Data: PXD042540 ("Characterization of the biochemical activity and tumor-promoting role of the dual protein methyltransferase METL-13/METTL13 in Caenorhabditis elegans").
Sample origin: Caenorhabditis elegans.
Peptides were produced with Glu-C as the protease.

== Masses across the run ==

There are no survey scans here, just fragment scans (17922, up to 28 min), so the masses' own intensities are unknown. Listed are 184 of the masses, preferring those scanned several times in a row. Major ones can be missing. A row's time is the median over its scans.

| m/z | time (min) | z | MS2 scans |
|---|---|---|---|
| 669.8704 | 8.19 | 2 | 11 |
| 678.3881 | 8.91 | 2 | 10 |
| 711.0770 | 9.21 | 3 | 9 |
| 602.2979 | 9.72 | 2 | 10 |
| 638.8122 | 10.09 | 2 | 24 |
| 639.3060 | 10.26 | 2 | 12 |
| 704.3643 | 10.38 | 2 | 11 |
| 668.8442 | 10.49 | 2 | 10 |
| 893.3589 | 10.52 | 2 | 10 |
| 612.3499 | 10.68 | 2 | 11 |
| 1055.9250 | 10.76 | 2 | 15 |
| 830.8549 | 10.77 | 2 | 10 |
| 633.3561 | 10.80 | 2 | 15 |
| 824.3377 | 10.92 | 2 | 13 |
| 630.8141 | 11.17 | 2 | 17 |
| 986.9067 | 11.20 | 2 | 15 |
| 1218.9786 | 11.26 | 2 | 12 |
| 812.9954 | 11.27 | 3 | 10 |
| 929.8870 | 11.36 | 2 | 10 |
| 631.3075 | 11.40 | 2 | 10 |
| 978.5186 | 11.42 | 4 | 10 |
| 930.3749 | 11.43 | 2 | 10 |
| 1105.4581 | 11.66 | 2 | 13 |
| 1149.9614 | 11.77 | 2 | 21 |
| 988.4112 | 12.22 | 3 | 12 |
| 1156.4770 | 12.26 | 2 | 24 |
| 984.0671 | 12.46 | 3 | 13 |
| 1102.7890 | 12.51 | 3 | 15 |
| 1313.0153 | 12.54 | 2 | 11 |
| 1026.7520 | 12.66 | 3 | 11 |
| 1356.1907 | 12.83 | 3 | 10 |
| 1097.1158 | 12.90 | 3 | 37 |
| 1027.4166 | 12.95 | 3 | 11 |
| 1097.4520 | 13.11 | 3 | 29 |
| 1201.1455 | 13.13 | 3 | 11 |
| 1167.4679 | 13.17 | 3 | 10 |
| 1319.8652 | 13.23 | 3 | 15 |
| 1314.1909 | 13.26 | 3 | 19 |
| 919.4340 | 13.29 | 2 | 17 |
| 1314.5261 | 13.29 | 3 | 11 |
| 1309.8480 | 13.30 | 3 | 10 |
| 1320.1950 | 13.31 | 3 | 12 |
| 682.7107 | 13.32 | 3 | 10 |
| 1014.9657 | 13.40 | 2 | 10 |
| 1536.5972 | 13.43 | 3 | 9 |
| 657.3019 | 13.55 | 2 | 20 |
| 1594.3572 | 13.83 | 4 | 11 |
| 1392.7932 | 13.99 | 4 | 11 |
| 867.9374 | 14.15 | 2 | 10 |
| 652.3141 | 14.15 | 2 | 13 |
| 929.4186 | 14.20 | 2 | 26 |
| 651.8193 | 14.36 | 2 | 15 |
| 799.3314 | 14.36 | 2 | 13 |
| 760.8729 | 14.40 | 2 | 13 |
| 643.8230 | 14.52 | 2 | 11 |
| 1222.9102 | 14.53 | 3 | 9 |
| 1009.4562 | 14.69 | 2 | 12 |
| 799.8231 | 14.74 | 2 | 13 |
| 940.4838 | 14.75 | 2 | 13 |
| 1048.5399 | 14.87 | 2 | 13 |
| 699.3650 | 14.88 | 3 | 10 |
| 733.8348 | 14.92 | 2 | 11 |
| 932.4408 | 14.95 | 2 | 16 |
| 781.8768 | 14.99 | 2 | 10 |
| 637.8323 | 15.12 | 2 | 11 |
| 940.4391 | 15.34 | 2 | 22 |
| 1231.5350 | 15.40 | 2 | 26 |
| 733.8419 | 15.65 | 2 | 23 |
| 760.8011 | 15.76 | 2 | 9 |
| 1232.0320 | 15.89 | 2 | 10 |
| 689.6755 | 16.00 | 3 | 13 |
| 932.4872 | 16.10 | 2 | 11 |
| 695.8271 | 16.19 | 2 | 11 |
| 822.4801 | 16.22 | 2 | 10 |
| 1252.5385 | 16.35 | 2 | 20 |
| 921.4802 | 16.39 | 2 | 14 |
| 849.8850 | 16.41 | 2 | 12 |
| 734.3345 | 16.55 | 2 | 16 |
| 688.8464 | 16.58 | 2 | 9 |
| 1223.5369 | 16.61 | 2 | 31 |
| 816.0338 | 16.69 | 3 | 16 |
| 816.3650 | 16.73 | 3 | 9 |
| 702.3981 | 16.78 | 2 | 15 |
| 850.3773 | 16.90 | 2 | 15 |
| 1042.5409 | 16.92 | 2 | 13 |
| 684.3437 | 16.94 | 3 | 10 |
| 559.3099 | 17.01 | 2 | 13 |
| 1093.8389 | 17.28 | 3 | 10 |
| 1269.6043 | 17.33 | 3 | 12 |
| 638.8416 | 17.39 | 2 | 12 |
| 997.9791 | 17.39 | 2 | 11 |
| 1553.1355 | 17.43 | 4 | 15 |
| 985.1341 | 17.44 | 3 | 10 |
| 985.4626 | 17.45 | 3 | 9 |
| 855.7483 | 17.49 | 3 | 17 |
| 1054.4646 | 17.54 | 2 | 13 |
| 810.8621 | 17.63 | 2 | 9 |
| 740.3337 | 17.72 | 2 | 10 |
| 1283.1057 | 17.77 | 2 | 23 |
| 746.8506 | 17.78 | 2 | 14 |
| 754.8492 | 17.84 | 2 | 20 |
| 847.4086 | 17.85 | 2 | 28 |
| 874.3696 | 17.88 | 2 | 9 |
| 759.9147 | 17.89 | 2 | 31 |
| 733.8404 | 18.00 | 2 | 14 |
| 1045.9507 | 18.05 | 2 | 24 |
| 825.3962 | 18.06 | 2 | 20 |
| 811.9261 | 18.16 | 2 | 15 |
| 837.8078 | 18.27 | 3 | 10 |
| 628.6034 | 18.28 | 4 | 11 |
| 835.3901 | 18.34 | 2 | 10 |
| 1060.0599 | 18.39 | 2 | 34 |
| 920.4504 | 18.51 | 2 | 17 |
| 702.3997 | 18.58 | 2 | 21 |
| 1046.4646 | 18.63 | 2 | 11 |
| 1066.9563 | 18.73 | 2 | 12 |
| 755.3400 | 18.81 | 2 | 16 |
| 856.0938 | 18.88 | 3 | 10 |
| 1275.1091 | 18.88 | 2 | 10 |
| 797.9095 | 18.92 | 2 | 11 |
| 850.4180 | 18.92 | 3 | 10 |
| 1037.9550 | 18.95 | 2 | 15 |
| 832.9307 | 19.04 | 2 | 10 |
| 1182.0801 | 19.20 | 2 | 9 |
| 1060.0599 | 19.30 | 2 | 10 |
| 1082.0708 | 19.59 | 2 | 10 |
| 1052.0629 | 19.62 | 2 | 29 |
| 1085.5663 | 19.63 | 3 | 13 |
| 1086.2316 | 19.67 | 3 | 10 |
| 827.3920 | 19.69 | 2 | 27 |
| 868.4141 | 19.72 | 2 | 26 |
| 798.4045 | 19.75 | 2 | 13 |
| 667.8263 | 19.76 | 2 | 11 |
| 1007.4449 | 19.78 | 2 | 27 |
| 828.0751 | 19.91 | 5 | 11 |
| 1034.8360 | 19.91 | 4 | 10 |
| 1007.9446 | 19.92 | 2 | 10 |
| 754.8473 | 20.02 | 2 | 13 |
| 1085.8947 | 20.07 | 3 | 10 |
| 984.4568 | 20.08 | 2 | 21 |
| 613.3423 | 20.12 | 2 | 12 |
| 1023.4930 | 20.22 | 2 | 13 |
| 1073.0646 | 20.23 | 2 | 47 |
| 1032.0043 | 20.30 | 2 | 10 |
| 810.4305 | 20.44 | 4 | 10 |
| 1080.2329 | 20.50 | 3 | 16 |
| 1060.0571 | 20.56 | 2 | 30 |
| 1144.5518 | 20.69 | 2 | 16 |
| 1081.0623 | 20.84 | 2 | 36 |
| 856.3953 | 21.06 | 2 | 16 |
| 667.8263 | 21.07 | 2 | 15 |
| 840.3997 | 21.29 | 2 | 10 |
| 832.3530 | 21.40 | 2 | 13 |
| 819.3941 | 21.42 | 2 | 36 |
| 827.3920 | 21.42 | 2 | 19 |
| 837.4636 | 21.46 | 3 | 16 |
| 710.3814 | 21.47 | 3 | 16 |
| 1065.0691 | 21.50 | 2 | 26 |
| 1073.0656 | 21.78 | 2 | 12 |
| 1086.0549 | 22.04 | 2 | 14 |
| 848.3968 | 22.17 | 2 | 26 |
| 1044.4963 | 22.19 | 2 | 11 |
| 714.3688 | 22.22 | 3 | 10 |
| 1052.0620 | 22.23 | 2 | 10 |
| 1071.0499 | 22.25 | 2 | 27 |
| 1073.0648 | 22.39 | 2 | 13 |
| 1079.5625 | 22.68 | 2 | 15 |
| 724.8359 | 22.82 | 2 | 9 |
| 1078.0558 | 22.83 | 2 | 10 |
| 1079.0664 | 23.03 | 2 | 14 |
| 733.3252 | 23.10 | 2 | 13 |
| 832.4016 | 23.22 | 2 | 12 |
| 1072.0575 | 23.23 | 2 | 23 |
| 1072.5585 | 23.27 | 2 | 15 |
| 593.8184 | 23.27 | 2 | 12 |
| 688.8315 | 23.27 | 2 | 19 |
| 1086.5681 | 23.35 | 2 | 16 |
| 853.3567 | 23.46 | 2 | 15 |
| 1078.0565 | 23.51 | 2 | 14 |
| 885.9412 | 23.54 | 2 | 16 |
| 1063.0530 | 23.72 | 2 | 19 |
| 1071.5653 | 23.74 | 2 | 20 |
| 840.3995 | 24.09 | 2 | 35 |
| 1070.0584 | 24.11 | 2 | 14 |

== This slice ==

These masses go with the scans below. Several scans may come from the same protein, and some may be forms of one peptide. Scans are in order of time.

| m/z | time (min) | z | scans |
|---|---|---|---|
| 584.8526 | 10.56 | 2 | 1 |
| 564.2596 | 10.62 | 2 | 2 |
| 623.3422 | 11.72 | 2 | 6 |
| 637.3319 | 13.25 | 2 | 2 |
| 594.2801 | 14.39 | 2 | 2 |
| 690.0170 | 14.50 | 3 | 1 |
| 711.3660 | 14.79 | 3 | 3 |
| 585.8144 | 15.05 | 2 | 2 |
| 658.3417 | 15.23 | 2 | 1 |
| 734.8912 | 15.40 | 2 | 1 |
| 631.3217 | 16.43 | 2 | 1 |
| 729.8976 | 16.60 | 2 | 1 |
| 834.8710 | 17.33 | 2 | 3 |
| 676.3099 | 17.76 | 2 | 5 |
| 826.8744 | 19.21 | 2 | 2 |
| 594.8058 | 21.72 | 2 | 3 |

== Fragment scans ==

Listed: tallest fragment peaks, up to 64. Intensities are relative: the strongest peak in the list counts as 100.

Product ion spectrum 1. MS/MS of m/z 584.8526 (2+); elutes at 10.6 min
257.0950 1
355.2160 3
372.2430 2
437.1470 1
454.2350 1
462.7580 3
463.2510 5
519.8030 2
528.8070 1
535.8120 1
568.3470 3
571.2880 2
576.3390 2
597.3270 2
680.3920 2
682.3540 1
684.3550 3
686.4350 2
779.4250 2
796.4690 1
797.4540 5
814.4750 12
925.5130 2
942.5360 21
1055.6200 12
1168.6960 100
Matched peaks:
462.7580,y8-H2O++
463.2510,y8-NH3++
519.8030,y9-NH3++
576.3390,precursor-NH3++
597.3270,b5+
796.4690,y7-H2O+
797.4540,b7+
814.4750,y7+
925.5130,y8-NH3+
942.5360,y8+
1055.6200,y9+
1168.6960,precursor+
Top candidate: ILQQNTVKPK
Match probability: 99%
Runners-up: none close
Protein: DnaJ homolog dnj-20 (dnj-20, Q8MPX3)

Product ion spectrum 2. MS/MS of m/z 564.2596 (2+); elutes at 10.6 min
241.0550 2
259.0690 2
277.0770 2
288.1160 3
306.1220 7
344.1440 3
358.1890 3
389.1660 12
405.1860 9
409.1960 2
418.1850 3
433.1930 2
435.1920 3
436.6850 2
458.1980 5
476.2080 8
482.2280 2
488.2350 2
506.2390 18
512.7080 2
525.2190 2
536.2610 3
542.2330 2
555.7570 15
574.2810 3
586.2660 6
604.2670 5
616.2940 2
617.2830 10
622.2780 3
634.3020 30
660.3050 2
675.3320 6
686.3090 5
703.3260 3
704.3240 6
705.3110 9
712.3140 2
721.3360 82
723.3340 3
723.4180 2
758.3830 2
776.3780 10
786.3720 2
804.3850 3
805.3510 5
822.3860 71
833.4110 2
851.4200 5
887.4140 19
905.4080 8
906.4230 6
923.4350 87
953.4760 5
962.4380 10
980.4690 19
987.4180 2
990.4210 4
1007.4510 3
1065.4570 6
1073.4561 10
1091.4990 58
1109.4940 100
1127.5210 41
Matched peaks:
476.2080,b5-H2O+
482.2280,b9-NH3++
488.2350,y4-H2O+
506.2390,y4+
555.7570,precursor-NH3++
604.2670,b6-H2O+
616.2940,y5-H2O+
617.2830,y5-NH3+
622.2780,b6+
634.3020,y5+
703.3260,y6-H2O+
705.3110,b7-H2O+
721.3360,y6+
723.3340,b7+
804.3850,y7-H2O+
805.3510,y7-NH3+
822.3860,y7+
833.4110,b8-H2O+
851.4200,b8+
905.4080,y8-H2O+
906.4230,y8-NH3+
923.4350,y8+
980.4690,b9+
1127.5210,precursor+
Top candidate: GFTTSQTKEE
Match probability: 99%
Runners-up: none close
Protein: FHA domain-containing protein (C49A9.9, Q9BKP7)

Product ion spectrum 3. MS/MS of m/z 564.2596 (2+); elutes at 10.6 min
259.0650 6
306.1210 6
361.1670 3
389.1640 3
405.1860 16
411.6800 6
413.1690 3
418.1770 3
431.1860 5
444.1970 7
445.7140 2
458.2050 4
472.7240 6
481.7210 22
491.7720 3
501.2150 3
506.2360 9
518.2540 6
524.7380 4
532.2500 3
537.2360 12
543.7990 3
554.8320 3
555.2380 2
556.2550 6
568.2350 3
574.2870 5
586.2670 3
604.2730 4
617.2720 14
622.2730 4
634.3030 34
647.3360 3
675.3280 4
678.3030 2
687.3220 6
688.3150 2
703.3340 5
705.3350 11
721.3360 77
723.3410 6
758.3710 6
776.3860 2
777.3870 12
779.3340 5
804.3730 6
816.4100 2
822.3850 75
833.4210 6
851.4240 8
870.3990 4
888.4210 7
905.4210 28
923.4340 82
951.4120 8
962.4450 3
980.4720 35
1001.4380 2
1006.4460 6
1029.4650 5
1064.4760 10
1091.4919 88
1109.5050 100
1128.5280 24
Same precursor as scan 2 and at about the same time. The peaks in common include that scan's b7+, b8+, b9+, y4+, y5+, y6+, y7+ and y8+.
Matched peaks:
361.1670,y6++
506.2360,y4+
604.2730,b6-H2O+
617.2720,y5-NH3+
622.2730,b6+
634.3030,y5+
703.3340,y6-H2O+
721.3360,y6+
723.3410,b7+
804.3730,y7-H2O+
822.3850,y7+
833.4210,b8-H2O+
851.4240,b8+
905.4210,y8-H2O+
923.4340,y8+
962.4450,b9-H2O+
980.4720,b9+
Top candidate: GFTTSQTKEE
Match probability: 99%
Runners-up: none close
Protein: FHA domain-containing protein (C49A9.9, Q9BKP7)

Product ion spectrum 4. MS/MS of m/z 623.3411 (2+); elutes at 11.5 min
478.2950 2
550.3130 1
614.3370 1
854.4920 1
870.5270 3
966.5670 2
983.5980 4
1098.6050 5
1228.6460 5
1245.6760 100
Matched peaks:
614.3370,precursor-H2O++
870.5270,b8+
966.5670,b9-NH3+
983.5980,b9+
1098.6050,b10+
1245.6760,precursor+
Top candidate: KQRAVVTSIDE
Match probability: 90%
Runners-up: none close
Protein: FHA domain-containing protein (C49A9.9, Q9BKP7)

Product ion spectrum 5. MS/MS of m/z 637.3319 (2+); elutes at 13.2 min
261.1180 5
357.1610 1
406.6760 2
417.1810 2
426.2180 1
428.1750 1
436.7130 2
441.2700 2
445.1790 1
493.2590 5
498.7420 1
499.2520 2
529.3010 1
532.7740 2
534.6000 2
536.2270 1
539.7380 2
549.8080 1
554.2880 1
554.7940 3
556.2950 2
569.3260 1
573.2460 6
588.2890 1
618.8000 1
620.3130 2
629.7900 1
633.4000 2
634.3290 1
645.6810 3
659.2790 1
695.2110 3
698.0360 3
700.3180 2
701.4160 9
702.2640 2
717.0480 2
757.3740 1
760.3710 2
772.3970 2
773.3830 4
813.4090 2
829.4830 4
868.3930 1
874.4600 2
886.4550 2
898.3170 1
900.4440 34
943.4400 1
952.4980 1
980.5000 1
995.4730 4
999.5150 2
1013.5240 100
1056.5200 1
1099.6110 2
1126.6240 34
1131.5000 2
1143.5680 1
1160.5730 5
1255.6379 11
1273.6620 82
Matched peaks:
554.7940,b10-H2O++
556.2950,y5-NH3+
573.2460,b5+
701.4160,y6+
772.3970,b7+
829.4830,y7+
900.4440,b8+
1013.5240,b9+
1056.5200,y9-NH3+
1126.6240,b10+
1143.5680,y10-NH3+
1160.5730,y10+
1273.6620,precursor+
Top candidate: LSDEQKAQIIE
Match probability: 99%
Runners-up: none close
Protein: DnaJ homolog dnj-20 (dnj-20, Q8MPX3)

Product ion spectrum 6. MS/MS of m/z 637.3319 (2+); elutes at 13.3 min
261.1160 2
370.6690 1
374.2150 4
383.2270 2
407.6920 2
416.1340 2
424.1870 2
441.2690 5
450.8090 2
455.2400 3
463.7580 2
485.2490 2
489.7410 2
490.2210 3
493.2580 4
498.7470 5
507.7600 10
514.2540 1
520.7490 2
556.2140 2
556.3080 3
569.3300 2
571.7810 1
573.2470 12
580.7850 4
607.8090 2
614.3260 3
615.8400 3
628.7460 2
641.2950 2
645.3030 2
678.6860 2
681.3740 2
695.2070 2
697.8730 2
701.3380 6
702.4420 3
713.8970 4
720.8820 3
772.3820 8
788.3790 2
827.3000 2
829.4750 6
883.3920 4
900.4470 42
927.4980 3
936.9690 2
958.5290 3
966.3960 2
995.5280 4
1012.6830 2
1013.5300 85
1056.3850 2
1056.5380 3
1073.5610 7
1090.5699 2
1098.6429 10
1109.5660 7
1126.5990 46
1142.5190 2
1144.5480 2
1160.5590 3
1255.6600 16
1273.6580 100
Same precursor as scan 5 and at about the same time. Recurring here: scan 5's b5+, b7+, b8+, b9+, b10+, y7+ and y10+.
Matched peaks:
498.7470,b9-NH3++
556.2140,b5-NH3+
556.3080,y5-NH3+
571.7810,y10-H2O++
573.2470,b5+
580.7850,y10++
701.3380,b6+
772.3820,b7+
829.4750,y7+
900.4470,b8+
958.5290,y8+
995.5280,b9-H2O+
1013.5300,b9+
1056.5380,y9-NH3+
1073.5610,y9+
1109.5660,b10-NH3+
1126.5990,b10+
1160.5590,y10+
1273.6580,precursor+
Top candidate: LSDEQKAQIIE
Match probability: 99%
Runners-up: none close
Protein: DnaJ homolog dnj-20 (dnj-20, Q8MPX3)

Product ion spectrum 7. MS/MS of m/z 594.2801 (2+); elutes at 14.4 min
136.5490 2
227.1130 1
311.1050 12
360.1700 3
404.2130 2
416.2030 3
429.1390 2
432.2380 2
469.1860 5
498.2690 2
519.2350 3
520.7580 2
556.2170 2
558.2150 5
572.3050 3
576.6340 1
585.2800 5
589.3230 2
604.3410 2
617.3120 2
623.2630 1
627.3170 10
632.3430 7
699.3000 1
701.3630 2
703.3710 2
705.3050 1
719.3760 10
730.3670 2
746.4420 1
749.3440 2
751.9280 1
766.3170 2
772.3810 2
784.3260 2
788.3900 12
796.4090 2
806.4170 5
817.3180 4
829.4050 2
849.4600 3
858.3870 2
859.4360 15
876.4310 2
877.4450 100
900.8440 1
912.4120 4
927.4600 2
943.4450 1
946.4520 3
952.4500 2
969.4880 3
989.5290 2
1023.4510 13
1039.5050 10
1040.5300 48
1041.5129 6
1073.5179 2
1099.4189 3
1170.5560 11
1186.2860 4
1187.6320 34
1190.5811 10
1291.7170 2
Matched peaks:
469.1860,y4+
520.7580,b9++
556.2170,y5+
585.2800,precursor-H2O++
632.3430,b5+
701.3630,b6-H2O+
719.3760,b6+
766.3170,y7-H2O+
784.3260,y7+
788.3900,b7-H2O+
806.4170,b7+
859.4360,b8-H2O+
877.4450,b8+
912.4120,y8+
Top candidate: KFQDLSSAYE
Match probability: 99%
Runners-up: none close
Protein: DnaJ homolog dnj-20 (dnj-20, Q8MPX3)

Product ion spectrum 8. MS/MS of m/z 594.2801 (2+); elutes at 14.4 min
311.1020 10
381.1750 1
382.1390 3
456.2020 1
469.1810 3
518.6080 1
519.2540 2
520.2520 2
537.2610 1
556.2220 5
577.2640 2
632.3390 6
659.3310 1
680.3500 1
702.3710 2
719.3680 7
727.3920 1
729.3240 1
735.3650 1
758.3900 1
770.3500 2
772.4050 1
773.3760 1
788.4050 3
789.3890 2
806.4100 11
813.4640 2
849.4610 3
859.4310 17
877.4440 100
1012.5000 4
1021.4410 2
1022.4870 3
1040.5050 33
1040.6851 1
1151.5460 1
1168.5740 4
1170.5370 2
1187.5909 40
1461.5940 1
Same precursor as scan 7 and at about the same time. Shared peaks include scan 7's b5+, b6+, b7+, b8+ and y5+.
Matched peaks:
519.2540,b4+
556.2220,y5+
632.3390,b5+
719.3680,b6+
788.4050,b7-H2O+
789.3890,b7-NH3+
806.4100,b7+
859.4310,b8-H2O+
877.4440,b8+
1022.4870,b9-H2O+
1040.5050,b9+
Top candidate: KFQDLSSAYE
Match probability: 99%
Runners-up: none close
Protein: DnaJ homolog dnj-20 (dnj-20, Q8MPX3)

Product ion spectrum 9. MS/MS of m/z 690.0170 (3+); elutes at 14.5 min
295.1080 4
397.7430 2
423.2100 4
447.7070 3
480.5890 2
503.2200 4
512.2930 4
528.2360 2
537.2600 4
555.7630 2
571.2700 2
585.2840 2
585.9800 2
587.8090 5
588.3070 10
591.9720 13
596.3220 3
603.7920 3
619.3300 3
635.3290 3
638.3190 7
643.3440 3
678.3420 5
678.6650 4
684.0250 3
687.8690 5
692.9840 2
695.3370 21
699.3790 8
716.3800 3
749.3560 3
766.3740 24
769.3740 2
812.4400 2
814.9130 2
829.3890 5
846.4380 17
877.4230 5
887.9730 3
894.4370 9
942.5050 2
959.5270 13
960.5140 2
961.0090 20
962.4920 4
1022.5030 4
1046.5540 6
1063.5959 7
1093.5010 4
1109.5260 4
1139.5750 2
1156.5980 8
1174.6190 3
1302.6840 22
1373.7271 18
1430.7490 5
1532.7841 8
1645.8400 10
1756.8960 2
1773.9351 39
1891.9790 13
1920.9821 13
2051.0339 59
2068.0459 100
Matched peaks:
537.2600,y4+
587.8090,b11++
638.3190,y5+
684.0250,precursor-H2O+++
695.3370,y6+
699.3790,b7+
749.3560,y7-NH3+
766.3740,y7+
814.9130,b16-NH3++
846.4380,b8+
894.4370,y8+
942.5050,b9-NH3+
959.5270,b9+
961.0090,b18++
1022.5030,y9+
1046.5540,b10+
1109.5260,y10+
1156.5980,b11-H2O+
1174.6190,b11+
1302.6840,b12+
1373.7271,b13+
1430.7490,b14+
1645.8400,b16+
1756.8960,b17-NH3+
1773.9351,b17+
1920.9821,b18+
2068.0459,precursor+
Top candidate: QLKGGNTFLSQQAGTNKFE
Match probability: 99%
Runners-up: none close
Protein: Calponin-like protein clik-2 (clik-2, Q09936)

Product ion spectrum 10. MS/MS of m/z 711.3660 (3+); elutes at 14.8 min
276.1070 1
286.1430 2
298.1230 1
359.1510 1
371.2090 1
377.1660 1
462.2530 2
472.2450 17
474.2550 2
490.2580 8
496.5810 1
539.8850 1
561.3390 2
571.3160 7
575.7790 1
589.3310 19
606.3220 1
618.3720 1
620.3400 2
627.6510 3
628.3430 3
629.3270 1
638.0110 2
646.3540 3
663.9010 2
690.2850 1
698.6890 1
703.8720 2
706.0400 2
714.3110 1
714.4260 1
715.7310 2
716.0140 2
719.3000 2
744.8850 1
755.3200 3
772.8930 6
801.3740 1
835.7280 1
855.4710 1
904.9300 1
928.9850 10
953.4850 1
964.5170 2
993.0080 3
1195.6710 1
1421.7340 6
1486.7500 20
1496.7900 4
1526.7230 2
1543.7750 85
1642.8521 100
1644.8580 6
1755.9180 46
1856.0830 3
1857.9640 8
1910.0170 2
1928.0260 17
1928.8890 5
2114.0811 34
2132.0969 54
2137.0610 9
Matched peaks:
490.2580,b5+
561.3390,a6+
571.3160,b6-H2O+
589.3310,b6+
628.3430,b7-H2O+
629.3270,y12-H2O++
646.3540,b7+
928.9850,y18++
964.5170,y19++
993.0080,b20++
1486.7500,y14+
1526.7230,y15-NH3+
1543.7750,y15+
1642.8521,y16+
1755.9180,y17+
1910.0170,y19-H2O+
1928.0260,y19+
2132.0969,precursor+
Top candidate: GFATIVGPNTVQAKKNDGSVE
Match probability: 90%
Runners-up: none close
Protein: Dihydrolipoyl dehydrogenase, mitochondrial (dld-1, O17953)

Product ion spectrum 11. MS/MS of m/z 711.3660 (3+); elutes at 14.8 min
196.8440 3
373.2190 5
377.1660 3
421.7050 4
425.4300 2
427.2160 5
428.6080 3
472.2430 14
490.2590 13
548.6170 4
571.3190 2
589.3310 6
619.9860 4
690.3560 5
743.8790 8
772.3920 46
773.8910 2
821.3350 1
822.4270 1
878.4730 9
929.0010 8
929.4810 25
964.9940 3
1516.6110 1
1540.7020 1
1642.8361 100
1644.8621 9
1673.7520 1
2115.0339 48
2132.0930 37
The same precursor as scan 10 and at about the same time. Shared peaks include scan 10's b5+, b6+, y16+ and y18++.
Matched peaks:
490.2590,b5+
571.3190,b6-H2O+
589.3310,b6+
743.8790,y14++
772.3920,y15++
878.4730,y17++
929.0010,y18++
929.4810,y9-H2O+
1642.8361,y16+
2132.0930,precursor+
Top candidate: GFATIVGPNTVQAKKNDGSVE
Match probability: 90%
Runners-up: none close
Protein: Dihydrolipoyl dehydrogenase, mitochondrial (dld-1, O17953)

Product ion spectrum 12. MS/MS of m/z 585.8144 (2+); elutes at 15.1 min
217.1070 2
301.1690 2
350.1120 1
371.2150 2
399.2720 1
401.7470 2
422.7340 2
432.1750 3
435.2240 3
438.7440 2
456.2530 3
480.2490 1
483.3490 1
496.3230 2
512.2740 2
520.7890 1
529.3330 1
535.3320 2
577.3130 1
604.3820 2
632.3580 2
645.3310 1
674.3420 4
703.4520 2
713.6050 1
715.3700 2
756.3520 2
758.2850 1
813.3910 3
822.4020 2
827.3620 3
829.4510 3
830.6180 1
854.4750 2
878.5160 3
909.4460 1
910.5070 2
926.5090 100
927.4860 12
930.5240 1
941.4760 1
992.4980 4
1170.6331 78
Matched peaks: no assignments
Top candidate: none found

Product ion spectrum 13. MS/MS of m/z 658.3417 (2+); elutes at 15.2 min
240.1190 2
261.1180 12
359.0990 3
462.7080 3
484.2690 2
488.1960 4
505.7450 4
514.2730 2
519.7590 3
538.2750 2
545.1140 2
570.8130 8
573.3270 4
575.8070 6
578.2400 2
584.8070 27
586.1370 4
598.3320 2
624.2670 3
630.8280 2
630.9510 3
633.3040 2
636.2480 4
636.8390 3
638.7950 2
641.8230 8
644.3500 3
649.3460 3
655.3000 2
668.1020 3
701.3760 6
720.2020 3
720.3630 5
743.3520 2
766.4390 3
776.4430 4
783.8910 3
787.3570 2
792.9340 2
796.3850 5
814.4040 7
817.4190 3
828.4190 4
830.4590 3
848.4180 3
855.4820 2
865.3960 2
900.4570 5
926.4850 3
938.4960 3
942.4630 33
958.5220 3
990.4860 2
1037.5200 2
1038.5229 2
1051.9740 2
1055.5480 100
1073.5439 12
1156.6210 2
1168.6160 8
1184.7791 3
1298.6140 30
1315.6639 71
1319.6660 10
Compared with scan 5, this peptide measures about 42.02 Da heavier. Shifted by that mass: scan 5's b7+ to 814.4040, b8+ to 942.4630, b9+ to 1055.5480.
Matched peaks:
484.2690,y4-H2O+
519.7590,b9-NH3++
573.3270,y5+
575.8070,b10-H2O++
584.8070,b10++
649.3460,precursor-H2O++
743.3520,b6+
796.3850,b7-H2O+
814.4040,b7+
942.4630,b8+
958.5220,y8+
1037.5200,b9-H2O+
1038.5229,b9-NH3+
1055.5480,b9+
1073.5439,y9+
1168.6160,b10+
Top candidate: [Acetyl]-LSDEQKAQIIE
Match probability: 85%
Runners-up: something else 15%
Protein: DnaJ homolog dnj-20 (dnj-20, Q8MPX3)

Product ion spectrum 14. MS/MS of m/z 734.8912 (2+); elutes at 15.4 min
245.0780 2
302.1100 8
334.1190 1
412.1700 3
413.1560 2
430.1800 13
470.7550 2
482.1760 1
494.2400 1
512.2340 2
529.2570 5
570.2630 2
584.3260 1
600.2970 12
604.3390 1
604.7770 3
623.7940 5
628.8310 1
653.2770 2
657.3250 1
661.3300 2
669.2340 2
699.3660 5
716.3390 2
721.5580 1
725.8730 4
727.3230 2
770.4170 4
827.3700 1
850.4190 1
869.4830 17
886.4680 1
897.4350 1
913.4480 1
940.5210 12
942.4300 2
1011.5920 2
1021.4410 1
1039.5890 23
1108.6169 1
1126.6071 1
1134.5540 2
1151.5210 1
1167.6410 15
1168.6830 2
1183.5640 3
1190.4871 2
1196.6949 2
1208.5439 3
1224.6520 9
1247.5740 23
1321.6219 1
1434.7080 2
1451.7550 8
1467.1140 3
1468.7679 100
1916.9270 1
Matched peaks:
470.7550,b9++
512.2340,y5-NH3+
529.2570,y5+
584.3260,b11++
600.2970,y6+
657.3250,b6+
699.3660,y7+
725.8730,precursor-H2O++
770.4170,b7+
869.4830,b8+
940.5210,b9+
1011.5920,a10+
1039.5890,b10+
1167.6410,b11+
1224.6520,b12+
1468.7679,precursor+
Top candidate: TLDNRGLVAVQGPE
Match probability: 98%
Runners-up: none close
Protein: Aminomethyltransferase (gcst-1, Q22968)

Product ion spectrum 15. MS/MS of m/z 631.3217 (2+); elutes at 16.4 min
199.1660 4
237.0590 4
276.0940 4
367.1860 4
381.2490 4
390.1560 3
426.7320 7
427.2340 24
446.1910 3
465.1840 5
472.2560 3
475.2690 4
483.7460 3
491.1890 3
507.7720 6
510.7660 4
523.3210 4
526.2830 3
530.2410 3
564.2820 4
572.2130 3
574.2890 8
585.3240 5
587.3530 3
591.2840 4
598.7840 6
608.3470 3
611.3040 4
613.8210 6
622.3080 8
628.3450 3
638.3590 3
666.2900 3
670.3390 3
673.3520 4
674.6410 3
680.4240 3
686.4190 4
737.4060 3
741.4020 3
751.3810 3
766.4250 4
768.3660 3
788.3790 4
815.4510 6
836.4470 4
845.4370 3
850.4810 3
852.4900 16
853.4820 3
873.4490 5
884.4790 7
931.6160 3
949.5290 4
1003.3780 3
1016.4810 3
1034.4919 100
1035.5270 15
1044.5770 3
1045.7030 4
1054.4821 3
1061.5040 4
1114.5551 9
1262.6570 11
Matched peaks:
574.2890,y5+
622.3080,precursor-H2O++
670.3390,b7-H2O+
673.3520,y6+
788.3790,y7+
1061.5040,y10+
1114.5551,b11+
Top candidate: SLTTADVQGLQE
Match probability: 65%
Runners-up: something else 35%
Protein: Aminomethyltransferase (gcst-1, Q22968), if the peptide is right

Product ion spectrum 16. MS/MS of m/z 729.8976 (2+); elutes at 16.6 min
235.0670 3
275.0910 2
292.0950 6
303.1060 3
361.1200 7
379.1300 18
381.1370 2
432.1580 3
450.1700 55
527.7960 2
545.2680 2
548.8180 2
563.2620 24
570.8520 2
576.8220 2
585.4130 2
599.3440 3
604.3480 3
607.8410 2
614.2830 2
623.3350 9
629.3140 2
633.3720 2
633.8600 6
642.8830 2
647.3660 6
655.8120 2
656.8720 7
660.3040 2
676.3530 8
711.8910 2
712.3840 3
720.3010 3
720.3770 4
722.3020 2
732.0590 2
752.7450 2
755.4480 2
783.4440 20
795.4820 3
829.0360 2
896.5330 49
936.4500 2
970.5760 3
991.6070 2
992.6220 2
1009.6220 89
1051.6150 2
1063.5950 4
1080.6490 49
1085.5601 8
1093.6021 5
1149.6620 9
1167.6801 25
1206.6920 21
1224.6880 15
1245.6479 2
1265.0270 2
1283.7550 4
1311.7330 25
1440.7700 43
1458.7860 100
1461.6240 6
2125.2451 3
Matched peaks:
563.2620,y6+
604.3480,b12-NH3++
647.3660,b13-H2O++
676.3530,y7+
755.4480,a7+
783.4440,b7+
896.5330,b8+
991.6070,b9-H2O+
1009.6220,b9+
1080.6490,b10+
1149.6620,b11-H2O+
1167.6801,b11+
1206.6920,b12-H2O+
1224.6880,b12+
1311.7330,b13+
1458.7860,precursor+
Top candidate: TINARNILIASGSE
Match probability: 99%
Runners-up: none close
Protein: Dihydrolipoyl dehydrogenase, mitochondrial (dld-1, O17953)

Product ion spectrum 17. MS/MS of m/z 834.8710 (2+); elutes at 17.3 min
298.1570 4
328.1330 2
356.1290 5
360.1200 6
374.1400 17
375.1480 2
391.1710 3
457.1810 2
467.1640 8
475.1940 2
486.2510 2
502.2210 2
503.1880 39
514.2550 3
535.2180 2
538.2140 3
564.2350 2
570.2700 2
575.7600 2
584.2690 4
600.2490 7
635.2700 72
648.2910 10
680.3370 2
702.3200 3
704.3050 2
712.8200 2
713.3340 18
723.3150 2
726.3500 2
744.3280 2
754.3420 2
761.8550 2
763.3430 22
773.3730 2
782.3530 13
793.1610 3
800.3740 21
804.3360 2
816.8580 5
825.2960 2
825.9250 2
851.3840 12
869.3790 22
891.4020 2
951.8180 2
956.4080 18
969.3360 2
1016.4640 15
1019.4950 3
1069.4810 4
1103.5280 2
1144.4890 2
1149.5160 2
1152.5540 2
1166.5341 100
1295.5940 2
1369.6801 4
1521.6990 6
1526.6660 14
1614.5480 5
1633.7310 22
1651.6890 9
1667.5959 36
Matched peaks:
538.2140,y4+
600.2490,b5+
635.2700,y5+
648.2910,y11++
704.3050,y12-NH3++
712.8200,y12++
713.3340,b6+
754.3420,y13-H2O++
763.3430,y13++
782.3530,y6+
800.3740,b7+
869.3790,y7+
956.4080,y8+
1016.4640,b9-H2O+
1069.4810,y9+
1149.5160,y10-NH3+
1166.5341,y10+
1295.5940,y11+
1521.6990,b13+
Top candidate: [Acetyl]-TTEEPISSFPM[Oxidation]DKE
Match probability: 99%
Runners-up: none close
Protein: DM2 domain-containing protein (CELE_T24G10.2, Q22749)

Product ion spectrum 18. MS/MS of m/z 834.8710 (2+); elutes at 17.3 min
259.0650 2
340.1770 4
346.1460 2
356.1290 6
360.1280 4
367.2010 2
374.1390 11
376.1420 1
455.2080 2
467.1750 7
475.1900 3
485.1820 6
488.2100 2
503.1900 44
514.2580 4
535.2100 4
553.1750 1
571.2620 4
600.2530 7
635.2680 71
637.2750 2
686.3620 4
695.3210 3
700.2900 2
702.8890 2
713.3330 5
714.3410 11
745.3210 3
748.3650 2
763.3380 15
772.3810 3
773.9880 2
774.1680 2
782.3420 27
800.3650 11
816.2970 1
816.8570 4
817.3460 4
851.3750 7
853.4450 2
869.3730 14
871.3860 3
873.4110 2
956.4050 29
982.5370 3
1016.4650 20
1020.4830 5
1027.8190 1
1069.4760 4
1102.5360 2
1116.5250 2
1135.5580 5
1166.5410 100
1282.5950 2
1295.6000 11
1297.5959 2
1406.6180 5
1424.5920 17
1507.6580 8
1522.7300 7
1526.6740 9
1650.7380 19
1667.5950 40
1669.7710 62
Same precursor as scan 17 and at about the same time. Recurring here: that scan's y5+, y6+, y7+, y8+, y9+, y10+, y11+ and y13++.
Matched peaks:
485.1820,b4-H2O+
503.1900,b4+
600.2530,b5+
635.2680,y5+
695.3210,b6-H2O+
713.3330,b6+
763.3380,y13++
782.3420,y6+
800.3650,b7+
851.3750,y7-H2O+
869.3730,y7+
956.4050,y8+
1016.4650,b9-H2O+
1069.4760,y9+
1102.5360,y10-CH4SO+
1166.5410,y10+
1295.6000,y11+
1406.6180,y12-H2O+
1507.6580,y13-H2O+
Top candidate: [Acetyl]-TTEEPISSFPM[Oxidation]DKE
Match probability: 99%
Runners-up: none close
Protein: DM2 domain-containing protein (CELE_T24G10.2, Q22749)

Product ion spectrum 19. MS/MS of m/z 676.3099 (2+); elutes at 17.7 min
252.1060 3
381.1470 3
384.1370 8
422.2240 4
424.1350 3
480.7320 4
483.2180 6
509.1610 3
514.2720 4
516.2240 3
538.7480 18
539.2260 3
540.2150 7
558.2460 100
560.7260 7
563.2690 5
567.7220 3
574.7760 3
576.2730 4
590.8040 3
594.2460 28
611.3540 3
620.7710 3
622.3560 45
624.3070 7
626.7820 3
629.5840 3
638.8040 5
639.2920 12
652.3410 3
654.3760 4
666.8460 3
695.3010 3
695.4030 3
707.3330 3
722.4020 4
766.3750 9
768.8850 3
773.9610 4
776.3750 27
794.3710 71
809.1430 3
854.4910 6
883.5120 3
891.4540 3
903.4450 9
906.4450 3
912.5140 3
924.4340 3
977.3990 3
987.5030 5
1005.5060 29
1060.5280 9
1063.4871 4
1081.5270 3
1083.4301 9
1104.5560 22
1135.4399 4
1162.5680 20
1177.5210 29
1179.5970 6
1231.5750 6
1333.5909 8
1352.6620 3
Matched peaks: no assignments
Top candidate: not identified

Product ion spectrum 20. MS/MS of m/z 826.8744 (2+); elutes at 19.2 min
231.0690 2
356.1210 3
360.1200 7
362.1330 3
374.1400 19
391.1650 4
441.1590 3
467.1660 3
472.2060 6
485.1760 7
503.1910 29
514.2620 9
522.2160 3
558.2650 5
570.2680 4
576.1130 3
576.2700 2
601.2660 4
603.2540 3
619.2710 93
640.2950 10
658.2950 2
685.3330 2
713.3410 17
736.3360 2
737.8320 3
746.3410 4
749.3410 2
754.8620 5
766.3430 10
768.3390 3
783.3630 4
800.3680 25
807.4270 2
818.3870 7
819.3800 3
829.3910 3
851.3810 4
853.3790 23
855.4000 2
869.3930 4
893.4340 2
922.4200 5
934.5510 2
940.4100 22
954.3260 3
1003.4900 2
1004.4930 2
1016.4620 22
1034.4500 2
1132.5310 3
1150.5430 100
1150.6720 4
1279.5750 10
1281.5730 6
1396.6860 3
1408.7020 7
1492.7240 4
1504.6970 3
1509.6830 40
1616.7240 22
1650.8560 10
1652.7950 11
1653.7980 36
Compared with scan 17, this peptide measures about 15.99 Da lighter. Recurring here: scan 17's b6+ and b7+. Shifted by that mass: scan 17's y4+ to 522.2160, y5+ to 619.2710, y6+ to 766.3430, y7+ to 853.3790, y8+ to 940.4100.
Matched peaks:
503.1910,b4+
522.2160,y4+
601.2660,y5-H2O+
619.2710,y5+
640.2950,y11++
713.3410,b6+
746.3410,y13-H2O++
766.3430,y6+
800.3680,b7+
853.3790,y7+
869.3930,b8-H2O+
940.4100,y8+
1016.4620,b9-H2O+
1034.4500,b9+
1132.5310,y10-H2O+
1150.5430,y10+
1279.5750,y11+
1509.6830,y13+
Top candidate: [Acetyl]-TTEEPISSFPMDKE
Match probability: 99%
Runners-up: none close
Protein: DM2 domain-containing protein (CELE_T24G10.2, Q22749)

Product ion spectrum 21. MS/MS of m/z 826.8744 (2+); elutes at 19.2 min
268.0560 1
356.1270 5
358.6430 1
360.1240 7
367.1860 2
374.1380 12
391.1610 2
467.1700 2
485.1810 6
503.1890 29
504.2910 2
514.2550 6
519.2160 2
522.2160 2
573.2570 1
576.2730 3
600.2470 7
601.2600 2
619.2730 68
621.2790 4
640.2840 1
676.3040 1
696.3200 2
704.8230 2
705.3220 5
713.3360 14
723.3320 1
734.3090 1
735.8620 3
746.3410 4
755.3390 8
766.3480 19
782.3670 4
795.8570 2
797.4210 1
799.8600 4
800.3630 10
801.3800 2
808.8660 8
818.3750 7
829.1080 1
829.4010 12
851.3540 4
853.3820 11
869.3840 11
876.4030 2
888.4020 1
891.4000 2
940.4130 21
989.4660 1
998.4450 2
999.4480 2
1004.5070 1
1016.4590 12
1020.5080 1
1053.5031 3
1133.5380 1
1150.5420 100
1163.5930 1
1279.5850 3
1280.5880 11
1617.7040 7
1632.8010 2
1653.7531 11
The same precursor as scan 20 and at about the same time. Shared peaks include scan 20's b7+, y4+, y5+, y6+, y7+, y8+, y10+ and y11+.
Matched peaks:
485.1810,b4-H2O+
503.1890,b4+
522.2160,y4+
600.2470,b5+
601.2600,y5-H2O+
619.2730,y5+
704.8230,y12++
713.3360,b6+
746.3410,y13-H2O++
755.3390,y13++
766.3480,y6+
782.3670,b7-H2O+
800.3630,b7+
853.3820,y7+
869.3840,b8-H2O+
940.4130,y8+
1016.4590,b9-H2O+
1053.5031,y9+
1133.5380,y10-NH3+
1150.5420,y10+
1279.5850,y11+
Top candidate: [Acetyl]-TTEEPISSFPMDKE
Match probability: 99%
Runners-up: none close
Protein: DM2 domain-containing protein (CELE_T24G10.2, Q22749)

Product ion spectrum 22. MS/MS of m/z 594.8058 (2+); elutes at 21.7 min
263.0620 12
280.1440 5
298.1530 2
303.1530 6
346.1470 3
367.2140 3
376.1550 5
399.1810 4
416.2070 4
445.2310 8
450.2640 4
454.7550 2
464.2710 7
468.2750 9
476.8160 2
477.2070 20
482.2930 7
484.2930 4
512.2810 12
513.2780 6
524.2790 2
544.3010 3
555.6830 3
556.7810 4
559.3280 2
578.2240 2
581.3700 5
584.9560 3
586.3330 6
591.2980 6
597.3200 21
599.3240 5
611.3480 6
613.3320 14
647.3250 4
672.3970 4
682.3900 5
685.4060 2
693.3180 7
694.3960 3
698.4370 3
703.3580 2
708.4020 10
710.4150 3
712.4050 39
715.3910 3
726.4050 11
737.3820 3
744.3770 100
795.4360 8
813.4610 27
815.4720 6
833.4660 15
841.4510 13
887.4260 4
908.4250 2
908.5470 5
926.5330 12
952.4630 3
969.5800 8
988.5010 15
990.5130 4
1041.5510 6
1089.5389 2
Matched peaks:
524.2790,b5-H2O+
597.3200,int(PGITID)
599.3240,b6+
613.3320,int(PFPGIT)
647.3250,y6+
694.3960,b7-H2O+
712.4050,b7+
744.3770,y7+
795.4360,b8-H2O+
813.4610,b8+
926.5330,b9+
988.5010,y9+
1041.5510,b10+
1089.5389,y10+
Top candidate: VTPFPGITIDE
Match probability: 99%
Runners-up: none close
Protein: Dihydrolipoyl dehydrogenase, mitochondrial (dld-1, O17953)

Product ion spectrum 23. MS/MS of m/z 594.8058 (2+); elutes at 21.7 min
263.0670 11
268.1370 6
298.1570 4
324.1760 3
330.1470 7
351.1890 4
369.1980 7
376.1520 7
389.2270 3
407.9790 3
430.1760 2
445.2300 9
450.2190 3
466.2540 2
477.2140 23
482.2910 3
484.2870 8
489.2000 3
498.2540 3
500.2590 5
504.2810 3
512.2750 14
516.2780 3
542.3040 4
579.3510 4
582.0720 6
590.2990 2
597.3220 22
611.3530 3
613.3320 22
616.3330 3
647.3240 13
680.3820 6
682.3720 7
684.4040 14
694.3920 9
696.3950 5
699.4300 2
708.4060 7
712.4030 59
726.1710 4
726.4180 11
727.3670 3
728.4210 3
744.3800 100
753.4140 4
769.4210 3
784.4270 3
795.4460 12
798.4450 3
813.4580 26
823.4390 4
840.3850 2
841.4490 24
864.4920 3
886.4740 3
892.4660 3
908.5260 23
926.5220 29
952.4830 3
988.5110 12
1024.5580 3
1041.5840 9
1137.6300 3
Same precursor as scan 22 and at about the same time. The peaks in common include scan 22's b7+, b8+, b9+, y6+, y7+ and y9+.
Matched peaks:
477.2140,y4+
542.3040,b5+
590.2990,y5+
597.3220,int(PGITID)
613.3320,int(PFPGIT)
647.3240,y6+
684.4040,a7+
694.3920,b7-H2O+
712.4030,b7+
744.3800,y7+
795.4460,b8-H2O+
813.4580,b8+
908.5260,b9-H2O+
926.5220,b9+
988.5110,y9+
Top candidate: VTPFPGITIDE
Match probability: 99%
Runners-up: none close
Protein: Dihydrolipoyl dehydrogenase, mitochondrial (dld-1, O17953)

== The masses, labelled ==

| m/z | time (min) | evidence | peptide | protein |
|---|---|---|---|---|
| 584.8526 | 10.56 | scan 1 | ILQQNTVKPK | dnj-20 |
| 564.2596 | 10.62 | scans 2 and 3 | GFTTSQTKEE | C49A9.9 |
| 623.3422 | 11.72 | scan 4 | KQRAVVTSIDE | C49A9.9 |
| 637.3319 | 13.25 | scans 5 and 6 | LSDEQKAQIIE | dnj-20 |
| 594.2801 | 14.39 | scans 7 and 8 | KFQDLSSAYE | dnj-20 |
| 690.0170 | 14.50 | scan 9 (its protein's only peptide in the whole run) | QLKGGNTFLSQQAGTNKFE | clik-2 (rests on one peptide) |
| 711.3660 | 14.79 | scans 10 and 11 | GFATIVGPNTVQAKKNDGSVE | dld-1 |
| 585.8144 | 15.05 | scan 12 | not assigned | - |
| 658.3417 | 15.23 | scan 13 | [Acetyl]-LSDEQKAQIIE | dnj-20 |
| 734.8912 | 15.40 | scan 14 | TLDNRGLVAVQGPE | gcst-1 |
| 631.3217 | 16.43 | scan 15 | SLTTADVQGLQE (uncertain) | gcst-1, if the peptide is right |
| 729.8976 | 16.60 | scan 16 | TINARNILIASGSE | dld-1 |
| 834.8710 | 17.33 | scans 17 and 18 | [Acetyl]-TTEEPISSFPM[Oxidation]DKE | DM2 domain-containing protein (Q22749) |
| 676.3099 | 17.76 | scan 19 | not assigned | - |
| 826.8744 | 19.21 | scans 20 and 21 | [Acetyl]-TTEEPISSFPMDKE | DM2 domain-containing protein (Q22749) |
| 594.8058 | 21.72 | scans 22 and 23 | VTPFPGITIDE | dld-1 |

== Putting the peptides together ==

- Scans 1, 5, 6, 7, 8 and 13: 3 peptides of DnaJ homolog dnj-20 (dnj-20, Q8MPX3). These scans cover residues 65-74 and 330-350 of its 355 residues.
- Scans 2, 3 and 4: 2 peptides of FHA domain-containing protein (C49A9.9, Q9BKP7). These scans cover residues 273-293 of its 428 residues.
- Scans 10, 11, 16, 22 and 23: 3 peptides of Dihydrolipoyl dehydrogenase, mitochondrial (dld-1, O17953). These scans cover residues 138-183 of its 495 residues.